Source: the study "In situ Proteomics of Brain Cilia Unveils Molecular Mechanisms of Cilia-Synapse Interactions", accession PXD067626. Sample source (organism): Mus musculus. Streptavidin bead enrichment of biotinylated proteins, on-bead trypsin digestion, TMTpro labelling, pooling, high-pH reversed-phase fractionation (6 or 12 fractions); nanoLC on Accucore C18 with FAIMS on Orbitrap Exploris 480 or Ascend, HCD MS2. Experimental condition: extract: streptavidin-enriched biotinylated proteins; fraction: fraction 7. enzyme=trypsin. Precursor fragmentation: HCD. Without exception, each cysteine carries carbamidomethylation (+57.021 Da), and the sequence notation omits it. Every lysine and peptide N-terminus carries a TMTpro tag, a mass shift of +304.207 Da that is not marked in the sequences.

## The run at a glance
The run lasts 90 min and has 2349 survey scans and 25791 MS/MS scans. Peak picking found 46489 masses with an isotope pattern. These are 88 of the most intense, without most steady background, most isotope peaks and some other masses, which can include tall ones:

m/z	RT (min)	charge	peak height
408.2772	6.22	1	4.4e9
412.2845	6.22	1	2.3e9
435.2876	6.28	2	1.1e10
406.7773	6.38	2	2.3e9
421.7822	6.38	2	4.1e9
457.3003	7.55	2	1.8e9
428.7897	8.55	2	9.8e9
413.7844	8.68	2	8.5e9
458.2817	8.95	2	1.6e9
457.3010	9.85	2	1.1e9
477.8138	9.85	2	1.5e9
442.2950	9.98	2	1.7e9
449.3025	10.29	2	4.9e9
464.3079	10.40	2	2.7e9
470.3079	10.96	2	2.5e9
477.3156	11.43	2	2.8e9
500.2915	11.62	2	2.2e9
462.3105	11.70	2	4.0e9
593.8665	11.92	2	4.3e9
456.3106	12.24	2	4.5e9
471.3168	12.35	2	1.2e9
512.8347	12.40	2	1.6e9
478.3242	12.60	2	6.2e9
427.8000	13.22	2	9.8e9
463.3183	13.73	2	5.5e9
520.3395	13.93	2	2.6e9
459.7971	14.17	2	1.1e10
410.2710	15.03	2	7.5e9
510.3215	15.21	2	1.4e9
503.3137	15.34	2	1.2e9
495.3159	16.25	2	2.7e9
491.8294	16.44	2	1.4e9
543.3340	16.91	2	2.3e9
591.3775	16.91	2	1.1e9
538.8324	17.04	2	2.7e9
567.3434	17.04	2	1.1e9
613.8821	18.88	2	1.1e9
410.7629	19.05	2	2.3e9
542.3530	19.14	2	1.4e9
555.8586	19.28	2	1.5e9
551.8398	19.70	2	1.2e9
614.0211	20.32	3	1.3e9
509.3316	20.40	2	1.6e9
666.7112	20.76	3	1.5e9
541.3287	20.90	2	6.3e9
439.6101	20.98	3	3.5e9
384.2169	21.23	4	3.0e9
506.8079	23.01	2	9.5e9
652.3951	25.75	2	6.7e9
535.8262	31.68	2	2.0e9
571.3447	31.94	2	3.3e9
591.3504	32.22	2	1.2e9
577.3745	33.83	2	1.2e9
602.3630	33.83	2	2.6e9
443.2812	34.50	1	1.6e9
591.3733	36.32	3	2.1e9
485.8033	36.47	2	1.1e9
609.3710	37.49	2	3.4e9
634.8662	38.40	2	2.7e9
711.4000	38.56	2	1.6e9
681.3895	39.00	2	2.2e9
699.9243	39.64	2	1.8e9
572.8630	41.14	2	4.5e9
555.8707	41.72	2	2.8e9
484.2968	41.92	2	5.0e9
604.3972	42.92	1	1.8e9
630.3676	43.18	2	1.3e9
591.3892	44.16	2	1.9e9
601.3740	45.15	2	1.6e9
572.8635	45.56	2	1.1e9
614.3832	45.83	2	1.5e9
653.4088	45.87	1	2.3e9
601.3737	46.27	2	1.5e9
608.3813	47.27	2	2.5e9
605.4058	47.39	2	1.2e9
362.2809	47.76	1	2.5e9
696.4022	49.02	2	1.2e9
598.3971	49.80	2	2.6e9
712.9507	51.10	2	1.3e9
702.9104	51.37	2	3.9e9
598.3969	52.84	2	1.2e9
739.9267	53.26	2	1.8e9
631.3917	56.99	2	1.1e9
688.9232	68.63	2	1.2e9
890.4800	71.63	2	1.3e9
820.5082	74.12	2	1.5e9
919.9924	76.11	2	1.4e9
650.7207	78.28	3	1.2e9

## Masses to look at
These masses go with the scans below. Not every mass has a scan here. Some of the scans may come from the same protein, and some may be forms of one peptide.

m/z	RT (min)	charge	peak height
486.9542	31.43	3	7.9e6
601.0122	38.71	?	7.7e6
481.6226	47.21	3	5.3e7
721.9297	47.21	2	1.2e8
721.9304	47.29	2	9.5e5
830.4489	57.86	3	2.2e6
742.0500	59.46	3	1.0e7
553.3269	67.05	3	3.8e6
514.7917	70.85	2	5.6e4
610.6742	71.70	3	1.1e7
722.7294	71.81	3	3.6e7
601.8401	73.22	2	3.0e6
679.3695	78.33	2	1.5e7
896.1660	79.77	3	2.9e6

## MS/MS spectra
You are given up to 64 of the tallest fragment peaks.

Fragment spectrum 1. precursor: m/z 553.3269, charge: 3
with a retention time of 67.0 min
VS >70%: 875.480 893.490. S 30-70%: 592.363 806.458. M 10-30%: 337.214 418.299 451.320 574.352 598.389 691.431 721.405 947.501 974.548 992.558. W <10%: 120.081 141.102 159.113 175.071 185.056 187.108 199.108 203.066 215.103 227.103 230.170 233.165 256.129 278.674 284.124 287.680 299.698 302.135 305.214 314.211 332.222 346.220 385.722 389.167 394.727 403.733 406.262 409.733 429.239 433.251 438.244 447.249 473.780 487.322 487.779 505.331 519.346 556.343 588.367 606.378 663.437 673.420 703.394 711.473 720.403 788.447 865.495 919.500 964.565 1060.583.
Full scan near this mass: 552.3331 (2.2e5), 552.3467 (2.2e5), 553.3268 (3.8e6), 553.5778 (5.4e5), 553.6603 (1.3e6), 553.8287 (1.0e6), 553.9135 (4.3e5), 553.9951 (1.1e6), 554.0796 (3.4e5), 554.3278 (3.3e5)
Assigned peaks:
- Imm-F, 120.08
- y(2)++, 299.70
- intact tag, 305.21
- b(1), 406.26
- y(1), 451.32
- b(2), 519.35
- b(3)-H2O, 588.37
- y(2), 598.39
- b(3), 606.38
- b(4)-H2O, 703.39
- y(3), 711.47
- b(4), 721.41
- a(6), 919.50
- b(6), 947.50
- b(7), 1060.58
Best candidate: TLSDPELFK
Confidence in the match: 99%
Not ruled out: none
Protein: Aspartate aminotransferase, cytoplasmic (Got1, P05201)

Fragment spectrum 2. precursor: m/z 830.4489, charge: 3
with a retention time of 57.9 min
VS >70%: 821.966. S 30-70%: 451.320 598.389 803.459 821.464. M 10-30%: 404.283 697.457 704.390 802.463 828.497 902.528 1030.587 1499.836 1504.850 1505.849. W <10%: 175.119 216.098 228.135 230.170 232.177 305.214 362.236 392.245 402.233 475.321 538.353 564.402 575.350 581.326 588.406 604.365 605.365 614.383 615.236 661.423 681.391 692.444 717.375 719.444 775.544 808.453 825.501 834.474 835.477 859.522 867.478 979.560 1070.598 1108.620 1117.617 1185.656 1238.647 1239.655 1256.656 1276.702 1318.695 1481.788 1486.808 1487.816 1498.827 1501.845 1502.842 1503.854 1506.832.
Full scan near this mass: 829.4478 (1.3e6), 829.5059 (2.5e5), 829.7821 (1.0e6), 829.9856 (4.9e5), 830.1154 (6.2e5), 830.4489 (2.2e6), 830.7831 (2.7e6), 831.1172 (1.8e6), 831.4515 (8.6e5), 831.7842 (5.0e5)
Assigned peaks:
- intact tag, 305.21
- b(1), 404.28
- y(1), 451.32
- b(3), 575.35
- y(2), 598.39
- y(3), 697.46
- b(4), 704.39
- b(5), 803.46
- y(4), 828.50
- b(6), 902.53
- b(7), 1030.59
- y(6), 1070.60
- b(8), 1117.62
- b(10), 1318.70
Best candidate: VNGEVVQSSNTNQMVFK
Confidence in the match: 99%
Not ruled out: none
Protein: Oxaloacetate tautomerase Fahd2a, mitochondrial (Fahd2a, Q3TC72)

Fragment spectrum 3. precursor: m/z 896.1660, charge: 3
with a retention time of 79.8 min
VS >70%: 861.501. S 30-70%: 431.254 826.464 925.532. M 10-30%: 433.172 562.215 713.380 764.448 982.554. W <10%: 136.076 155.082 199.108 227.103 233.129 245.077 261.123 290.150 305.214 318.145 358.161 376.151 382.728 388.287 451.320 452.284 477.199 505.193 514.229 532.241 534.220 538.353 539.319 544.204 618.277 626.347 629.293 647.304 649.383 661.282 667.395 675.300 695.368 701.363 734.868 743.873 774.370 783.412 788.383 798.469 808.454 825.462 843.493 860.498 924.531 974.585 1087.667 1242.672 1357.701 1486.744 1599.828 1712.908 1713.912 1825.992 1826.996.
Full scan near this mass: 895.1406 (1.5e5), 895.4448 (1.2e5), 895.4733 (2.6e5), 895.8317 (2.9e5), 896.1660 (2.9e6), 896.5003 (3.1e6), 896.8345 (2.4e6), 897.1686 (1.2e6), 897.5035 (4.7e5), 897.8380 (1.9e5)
Assigned peaks:
- Imm-Y, 136.08
- GP internal, 155.08
- PE-CO internal, 199.11
- PE internal, 227.10
- PY-CO internal, 233.13
- DE internal, 245.08
- PY internal, 261.12
- intact tag, 305.21
- GPY internal, 318.15
- DEI internal, 358.16
- PYD internal, 376.15
- y(4)++, 382.73
- y(5)++, 431.25
- GPYD internal, 433.17
- y(1), 451.32
- b(1), 452.28
- PYDE internal, 505.19
- y(2), 538.35
- b(2), 539.32
- PYDEI internal, 618.28
- b(3), 626.35
- y(3)-H2O, 649.38
- y(3), 667.40
- b(4)-H2O, 695.37
- b(4), 713.38
- y(4), 764.45
- a(5), 798.47
- b(5)-H2O, 808.45
- b(5), 826.46
- y(5)-H2O, 843.49
- y(5), 861.50
- b(6), 925.53
- y(6), 974.59
- b(7), 982.55
- y(7), 1087.67
- b(9), 1242.67
- b(10), 1357.70
- b(11), 1486.74
- b(12), 1599.83
- b(13), 1712.91
- b(13) iso1, 1713.91
- b(14), 1825.99
- b(14) iso1, 1827.00
Best candidate: FSSSIVGPYDEIILPPESK
Confidence in the match: 99%
Not ruled out: none
Protein: Oxaloacetate tautomerase Fahd2a, mitochondrial (Fahd2a, Q3TC72)

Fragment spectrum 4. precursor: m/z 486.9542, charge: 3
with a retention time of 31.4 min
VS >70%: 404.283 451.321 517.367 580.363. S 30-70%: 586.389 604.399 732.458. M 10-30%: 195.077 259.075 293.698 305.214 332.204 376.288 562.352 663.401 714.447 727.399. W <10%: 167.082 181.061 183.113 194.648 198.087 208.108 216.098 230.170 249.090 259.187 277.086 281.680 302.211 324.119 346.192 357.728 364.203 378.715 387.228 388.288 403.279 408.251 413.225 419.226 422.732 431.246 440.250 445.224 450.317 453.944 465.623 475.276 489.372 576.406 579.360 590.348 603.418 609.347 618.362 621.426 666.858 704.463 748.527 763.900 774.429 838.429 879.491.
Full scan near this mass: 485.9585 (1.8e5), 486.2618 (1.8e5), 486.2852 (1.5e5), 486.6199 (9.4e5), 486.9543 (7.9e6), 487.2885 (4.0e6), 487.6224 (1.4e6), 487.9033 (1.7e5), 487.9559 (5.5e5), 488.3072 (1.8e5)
Assigned peaks:
- SQ-H2O internal, 198.09
- SQ internal, 216.10
- M(+15.99)E-CO internal, 249.09
- M(+15.99)E-H2O internal, 259.08
- M(+15.99)E internal, 277.09
- y(2)-H2O++, 281.68
- intact tag, 305.21
- y(3)-CH4SO++, 332.20
- y(3)++, 364.20
- a(1), 376.29
- b(1), 404.28
- y(4)-H2O++, 419.23
- y(1), 451.32
- p-CH4SO+++, 465.62
- a(2), 489.37
- b(2), 517.37
- y(2)-H2O, 562.35
- a(3), 576.41
- y(2), 580.36
- b(3)-H2O, 586.39
- b(3), 604.40
- y(3)-CH4SO, 663.40
- a(4), 704.46
- b(4)-H2O, 714.45
- y(3), 727.40
- b(4), 732.46
- y(4)-NH3, 838.43
- b(5), 879.49
Best candidate: VLSQM(+15.99)EK
Confidence in the match: 99%
Not ruled out: none
Protein: Aspartate aminotransferase, cytoplasmic (Got1, P05201)

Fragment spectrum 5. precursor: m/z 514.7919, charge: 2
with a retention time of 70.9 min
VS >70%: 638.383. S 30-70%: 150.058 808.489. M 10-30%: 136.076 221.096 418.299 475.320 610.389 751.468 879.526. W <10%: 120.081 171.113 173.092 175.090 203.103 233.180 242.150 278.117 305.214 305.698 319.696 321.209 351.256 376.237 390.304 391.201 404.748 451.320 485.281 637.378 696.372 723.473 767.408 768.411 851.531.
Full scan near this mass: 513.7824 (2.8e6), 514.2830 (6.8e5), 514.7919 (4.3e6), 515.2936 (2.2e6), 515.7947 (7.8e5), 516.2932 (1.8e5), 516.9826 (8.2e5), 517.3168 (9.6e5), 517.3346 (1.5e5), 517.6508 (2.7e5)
Assigned peaks:
- Imm-Y, 136.08
- y(1), 150.06
- LG internal, 171.11
- y(2), 221.10
- LGA internal, 242.15
- y(3), 278.12
- intact tag, 305.21
- a(1), 390.30
- y(4), 391.20
- b(1), 418.30
- b(2), 475.32
- a(3), 610.39
- b(3), 638.38
- a(4), 723.47
- b(4), 751.47
- b(5), 808.49
- a(6), 851.53
- b(6), 879.53
Best candidate: IGYLGAM
Confidence in the match: 99%
Not ruled out: none
Protein: AP-1 complex subunit gamma-1 (Ap1g1, P22892)

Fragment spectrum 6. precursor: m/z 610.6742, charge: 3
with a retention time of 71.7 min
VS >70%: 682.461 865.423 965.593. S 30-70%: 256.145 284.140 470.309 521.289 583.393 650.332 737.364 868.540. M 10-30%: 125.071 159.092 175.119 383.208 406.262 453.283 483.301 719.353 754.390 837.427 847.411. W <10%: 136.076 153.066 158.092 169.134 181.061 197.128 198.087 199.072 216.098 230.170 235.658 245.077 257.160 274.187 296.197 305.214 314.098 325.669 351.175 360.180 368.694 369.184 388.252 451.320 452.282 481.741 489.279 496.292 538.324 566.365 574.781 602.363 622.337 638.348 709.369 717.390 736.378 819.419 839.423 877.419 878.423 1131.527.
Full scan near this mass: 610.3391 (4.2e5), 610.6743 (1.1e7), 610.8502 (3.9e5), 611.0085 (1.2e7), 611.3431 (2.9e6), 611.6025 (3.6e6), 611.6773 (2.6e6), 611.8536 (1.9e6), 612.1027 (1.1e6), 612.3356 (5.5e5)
Assigned peaks:
- y(1)-NH3, 158.09
- Imm-W, 159.09
- PV-CO internal, 169.13
- y(1), 175.12
- PV internal, 197.13
- SQ-H2O internal, 198.09
- SQ internal, 216.10
- y(4)++, 235.66
- DE internal, 245.08
- PW-CO internal, 256.15
- y(2)-NH3, 257.16
- y(2), 274.19
- PW internal, 284.14
- PVV internal, 296.20
- intact tag, 305.21
- PWV internal, 383.21
- b(1), 406.26
- y(4)-NH3, 453.28
- y(4), 470.31
- y(8)++, 483.30
- PWVL internal, 496.29
- b(2), 521.29
- y(5)-NH3, 566.37
- y(5), 583.39
- a(3), 622.34
- b(3), 650.33
- y(6), 682.46
- a(4), 709.37
- b(4)-H2O, 719.35
- b(4), 737.36
- a(5), 837.43
- b(5)-H2O, 847.41
- b(5), 865.42
- y(7), 868.54
- y(8), 965.59
- b(7)-NH3, 1131.53
Best candidate: TDESQPWVLPVVR
Confidence in the match: 99%
Not ruled out: none
Protein: Aspartate aminotransferase, cytoplasmic (Got1, P05201)

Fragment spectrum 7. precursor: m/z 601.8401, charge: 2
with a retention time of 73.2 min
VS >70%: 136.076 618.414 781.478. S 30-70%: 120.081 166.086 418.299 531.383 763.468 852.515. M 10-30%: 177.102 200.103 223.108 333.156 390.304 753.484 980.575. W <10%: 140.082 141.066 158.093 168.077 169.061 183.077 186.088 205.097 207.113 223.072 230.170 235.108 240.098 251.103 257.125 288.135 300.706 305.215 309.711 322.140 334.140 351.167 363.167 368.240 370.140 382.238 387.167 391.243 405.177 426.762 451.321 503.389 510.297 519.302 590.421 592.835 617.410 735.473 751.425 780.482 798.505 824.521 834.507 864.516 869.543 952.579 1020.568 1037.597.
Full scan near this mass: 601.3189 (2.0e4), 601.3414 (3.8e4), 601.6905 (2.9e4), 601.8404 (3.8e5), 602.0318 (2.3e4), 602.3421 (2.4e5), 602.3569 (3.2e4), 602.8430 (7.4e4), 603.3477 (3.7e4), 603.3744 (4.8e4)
Assigned peaks:
- Imm-F, 120.08
- Imm-Y, 136.08
- QG-CO internal, 158.09
- y(1), 166.09
- QG internal, 186.09
- AQ internal, 200.10
- y(2)-H2O, 205.10
- YA-CO internal, 207.11
- y(2), 223.11
- YA internal, 235.11
- SY internal, 251.10
- AQG internal, 257.13
- intact tag, 305.22
- SYA internal, 322.14
- y(3)-H2O, 333.16
- y(3)-NH3, 334.14
- y(3), 351.17
- YAQ internal, 363.17
- a(1), 390.30
- y(4)-NH3, 405.18
- b(1), 418.30
- a(2), 503.39
- b(2), 531.38
- a(3), 590.42
- p-H2O++, 592.84
- b(3), 618.41
- a(4), 753.48
- b(4)-H2O, 763.47
- b(4), 781.48
- a(5), 824.52
- b(5)-H2O, 834.51
- b(5), 852.52
- a(6), 952.58
- b(6), 980.58
- b(7)-NH3, 1020.57
- b(7), 1037.60
Best candidate: IISYAQGF
Confidence in the match: 99%
Not ruled out: none
Protein: 6-phosphogluconate dehydrogenase, decarboxylating (Pgd, Q9DCD0)

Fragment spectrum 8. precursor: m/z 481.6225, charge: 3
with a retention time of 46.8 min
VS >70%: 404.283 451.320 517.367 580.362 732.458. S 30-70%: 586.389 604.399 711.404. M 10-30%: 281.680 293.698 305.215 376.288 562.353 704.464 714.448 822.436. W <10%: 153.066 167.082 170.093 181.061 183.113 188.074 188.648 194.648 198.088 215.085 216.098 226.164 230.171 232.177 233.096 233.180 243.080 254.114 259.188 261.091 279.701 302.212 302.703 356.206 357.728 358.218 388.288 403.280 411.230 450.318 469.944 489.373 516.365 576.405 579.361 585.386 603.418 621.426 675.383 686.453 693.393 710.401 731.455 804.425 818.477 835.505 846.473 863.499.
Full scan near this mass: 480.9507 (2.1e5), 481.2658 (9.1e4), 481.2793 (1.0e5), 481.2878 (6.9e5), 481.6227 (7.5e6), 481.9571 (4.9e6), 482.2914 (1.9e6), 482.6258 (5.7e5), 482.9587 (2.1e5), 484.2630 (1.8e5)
Relative to scan 4, this peptide measures about 16.00 Da lighter. Shared peaks include scan 4's b(1), b(2), b(3), b(4), y(1) and y(2). Moved by the same mass, divided by the ion's charge: scan 4's b(5) to 863.50, y(3) to 711.40, y(3)++ to 356.21.
Assigned peaks:
- SQ-H2O internal, 198.09
- SQ internal, 216.10
- y(1)++, 226.16
- ME-CO internal, 233.10
- ME-H2O internal, 243.08
- ME internal, 261.09
- y(2)-H2O++, 281.68
- intact tag, 305.22
- y(3)++, 356.21
- a(1), 376.29
- b(1), 404.28
- y(4)-H2O++, 411.23
- y(1), 451.32
- a(2), 489.37
- b(2), 517.37
- y(2)-H2O, 562.35
- a(3), 576.41
- y(2), 580.36
- b(3)-H2O, 586.39
- b(3), 604.40
- y(3)-H2O, 693.39
- a(4), 704.46
- y(3), 711.40
- b(4)-H2O, 714.45
- b(4), 732.46
- y(4)-NH3, 822.44
- a(5), 835.51
- b(5)-NH3, 846.47
- b(5), 863.50
Best candidate: VLSQMEK
Confidence in the match: 99%
Not ruled out: none
Protein: Aspartate aminotransferase, cytoplasmic (Got1, P05201)

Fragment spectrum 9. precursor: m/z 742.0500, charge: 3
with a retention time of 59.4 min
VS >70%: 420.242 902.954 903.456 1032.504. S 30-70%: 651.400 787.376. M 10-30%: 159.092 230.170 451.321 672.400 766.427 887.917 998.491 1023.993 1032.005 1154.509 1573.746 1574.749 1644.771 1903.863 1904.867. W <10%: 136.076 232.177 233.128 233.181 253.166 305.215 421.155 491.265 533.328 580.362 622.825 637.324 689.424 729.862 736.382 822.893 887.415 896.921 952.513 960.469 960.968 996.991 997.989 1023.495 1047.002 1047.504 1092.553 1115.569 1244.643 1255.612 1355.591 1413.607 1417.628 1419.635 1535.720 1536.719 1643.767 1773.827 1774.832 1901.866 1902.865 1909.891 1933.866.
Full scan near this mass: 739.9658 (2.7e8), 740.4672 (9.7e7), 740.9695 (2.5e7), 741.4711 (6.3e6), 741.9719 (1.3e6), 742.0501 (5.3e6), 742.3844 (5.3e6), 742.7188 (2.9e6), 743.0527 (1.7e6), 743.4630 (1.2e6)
Assigned peaks:
- Imm-Y, 136.08
- Imm-W, 159.09
- intact tag, 305.22
- b(1), 420.24
- PYC internal, 421.16
- y(1), 451.32
- b(2), 533.33
- y(2), 580.36
- y(3), 651.40
- b(3)-NH3, 672.40
- b(3), 689.42
- b(8)++, 729.86
- p-NH3+++, 736.38
- y(4), 766.43
- b(9)++, 787.38
- b(10)++, 822.89
- b(11)++, 887.42
- b(11)++ iso1, 887.92
- y(11)++, 902.95
- y(11)++ iso1, 903.46
- y(5), 952.51
- b(6)-NH3, 1092.55
- y(6), 1115.57
- b(7)-NH3, 1255.61
- y(9), 1535.72
- y(9) iso1, 1536.72
- b(9), 1573.75
- b(9) iso1, 1574.75
- b(10), 1644.77
- b(11), 1773.83
- b(11) iso1, 1774.83
Best candidate: DIRPYCYWDAEK
Confidence in the match: 99%
Not ruled out: none
Protein: Aspartate aminotransferase, cytoplasmic (Got1, P05201)

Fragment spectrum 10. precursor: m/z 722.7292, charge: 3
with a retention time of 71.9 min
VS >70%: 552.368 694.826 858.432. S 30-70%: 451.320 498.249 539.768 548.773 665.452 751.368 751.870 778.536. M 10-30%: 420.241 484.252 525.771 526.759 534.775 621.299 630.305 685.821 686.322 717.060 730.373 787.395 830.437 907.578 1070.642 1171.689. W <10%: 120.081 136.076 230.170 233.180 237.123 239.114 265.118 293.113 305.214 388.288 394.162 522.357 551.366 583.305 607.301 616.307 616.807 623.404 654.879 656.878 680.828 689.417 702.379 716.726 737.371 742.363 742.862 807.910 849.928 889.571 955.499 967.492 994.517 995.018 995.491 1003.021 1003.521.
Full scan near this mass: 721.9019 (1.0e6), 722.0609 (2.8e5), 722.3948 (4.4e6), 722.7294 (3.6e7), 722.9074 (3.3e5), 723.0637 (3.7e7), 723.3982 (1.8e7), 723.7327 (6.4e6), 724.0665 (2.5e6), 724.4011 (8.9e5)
Assigned peaks:
- Imm-F, 120.08
- Imm-Y, 136.08
- TY-CO internal, 237.12
- HT internal, 239.11
- TY internal, 265.12
- YE internal, 293.11
- intact tag, 305.21
- TYE internal, 394.16
- b(1), 420.24
- y(1), 451.32
- b(6)++, 498.25
- b(7)-H2O++, 539.77
- b(7)++, 548.77
- y(2), 552.37
- b(2), 583.31
- b(8)-H2O++, 621.30
- b(8)++, 630.31
- y(8)++, 654.88
- y(3), 665.45
- b(9)-H2O++, 685.82
- b(9)-H2O++ iso1, 686.32
- b(9)++, 694.83
- a(3), 702.38
- p-H2O+++, 716.73
- p-NH3+++, 717.06
- b(3), 730.37
- b(10)-H2O++, 742.36
- b(10)-H2O++ iso1, 742.86
- b(10)++, 751.37
- b(10)++ iso1, 751.87
- y(4), 778.54
- b(4), 787.40
- b(11)++, 807.91
- a(5), 830.44
- b(5), 858.43
- y(5)-H2O, 889.57
- y(5), 907.58
- a(6), 967.49
- b(6), 995.49
- y(6), 1070.64
- y(7), 1171.69
Best candidate: DYFGAHTYELLTK
Confidence in the match: 99%
Not ruled out: none
Protein: 6-phosphogluconate dehydrogenase, decarboxylating (Pgd, Q9DCD0)

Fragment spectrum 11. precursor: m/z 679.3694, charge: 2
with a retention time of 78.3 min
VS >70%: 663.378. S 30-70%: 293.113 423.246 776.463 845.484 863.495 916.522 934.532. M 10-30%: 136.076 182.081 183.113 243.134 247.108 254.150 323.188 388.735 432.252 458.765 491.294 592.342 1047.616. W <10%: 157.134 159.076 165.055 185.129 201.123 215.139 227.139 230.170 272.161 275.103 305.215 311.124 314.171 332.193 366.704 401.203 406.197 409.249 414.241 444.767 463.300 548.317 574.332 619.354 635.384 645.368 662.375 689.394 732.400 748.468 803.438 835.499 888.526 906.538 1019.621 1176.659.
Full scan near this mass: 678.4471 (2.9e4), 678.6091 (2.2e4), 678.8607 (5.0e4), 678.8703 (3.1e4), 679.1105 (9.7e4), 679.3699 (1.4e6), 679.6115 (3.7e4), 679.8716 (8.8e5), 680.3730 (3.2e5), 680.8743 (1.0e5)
Assigned peaks:
- Imm-Y, 136.08
- AI-CO internal, 157.13
- SA internal, 159.08
- y(1), 182.08
- IS-H2O internal, 183.11
- AI internal, 185.13
- IS internal, 201.12
- LE-CO internal, 215.14
- LE internal, 243.13
- AIS-H2O internal, 254.15
- AIS internal, 272.16
- y(2)-H2O, 293.11
- intact tag, 305.22
- y(2), 311.12
- ALE internal, 314.17
- SALE internal, 401.20
- y(3)-H2O, 406.20
- a(1), 463.30
- b(1), 491.29
- b(2)-H2O, 574.33
- b(2), 592.34
- a(3), 635.38
- b(3)-H2O, 645.37
- b(3), 663.38
- a(4), 748.47
- b(4), 776.46
- a(5), 835.50
- b(5)-H2O, 845.48
- b(5), 863.50
- a(6), 906.54
- b(6)-H2O, 916.52
- b(6), 934.53
- a(7), 1019.62
- b(7), 1047.62
- b(8), 1176.66
Best candidate: WTAISALEY
Confidence in the match: 99%
Not ruled out: none
Protein: 6-phosphogluconate dehydrogenase, decarboxylating (Pgd, Q9DCD0)

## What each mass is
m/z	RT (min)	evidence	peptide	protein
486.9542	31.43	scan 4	VLSQM(+15.99)EK	Got1
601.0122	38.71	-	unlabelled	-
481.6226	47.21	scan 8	VLSQMEK	Got1
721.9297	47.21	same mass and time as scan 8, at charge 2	VLSQMEK	Got1
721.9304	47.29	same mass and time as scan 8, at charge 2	VLSQMEK	Got1
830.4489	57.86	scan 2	VNGEVVQSSNTNQMVFK	Fahd2a
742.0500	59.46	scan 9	DIRPYCYWDAEK	Got1
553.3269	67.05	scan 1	TLSDPELFK	Got1
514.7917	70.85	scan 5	IGYLGAM	Ap1g1
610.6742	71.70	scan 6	TDESQPWVLPVVR	Got1
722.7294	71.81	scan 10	DYFGAHTYELLTK	Pgd
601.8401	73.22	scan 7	IISYAQGF	Pgd
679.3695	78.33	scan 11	WTAISALEY	Pgd
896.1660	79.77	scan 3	FSSSIVGPYDEIILPPESK	Fahd2a

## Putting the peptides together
- Scans 1, 4, 6, 8 and 9: 4 peptides of Aspartate aminotransferase, cytoplasmic (Got1, P05201). These scans cover residues 43-55, 155-166, 284-290 and 310-318 of its 413 residues.
- Scans 2 and 3: 2 peptides of Oxaloacetate tautomerase Fahd2a, mitochondrial (Fahd2a, Q3TC72). These scans cover residues 136-154 and 238-254 of its 313 residues.
- Scans 7, 10 and 11: 3 peptides of 6-phosphogluconate dehydrogenase, decarboxylating (Pgd, Q9DCD0). These scans cover residues 266-274, 332-339 and 448-460 of its 483 residues.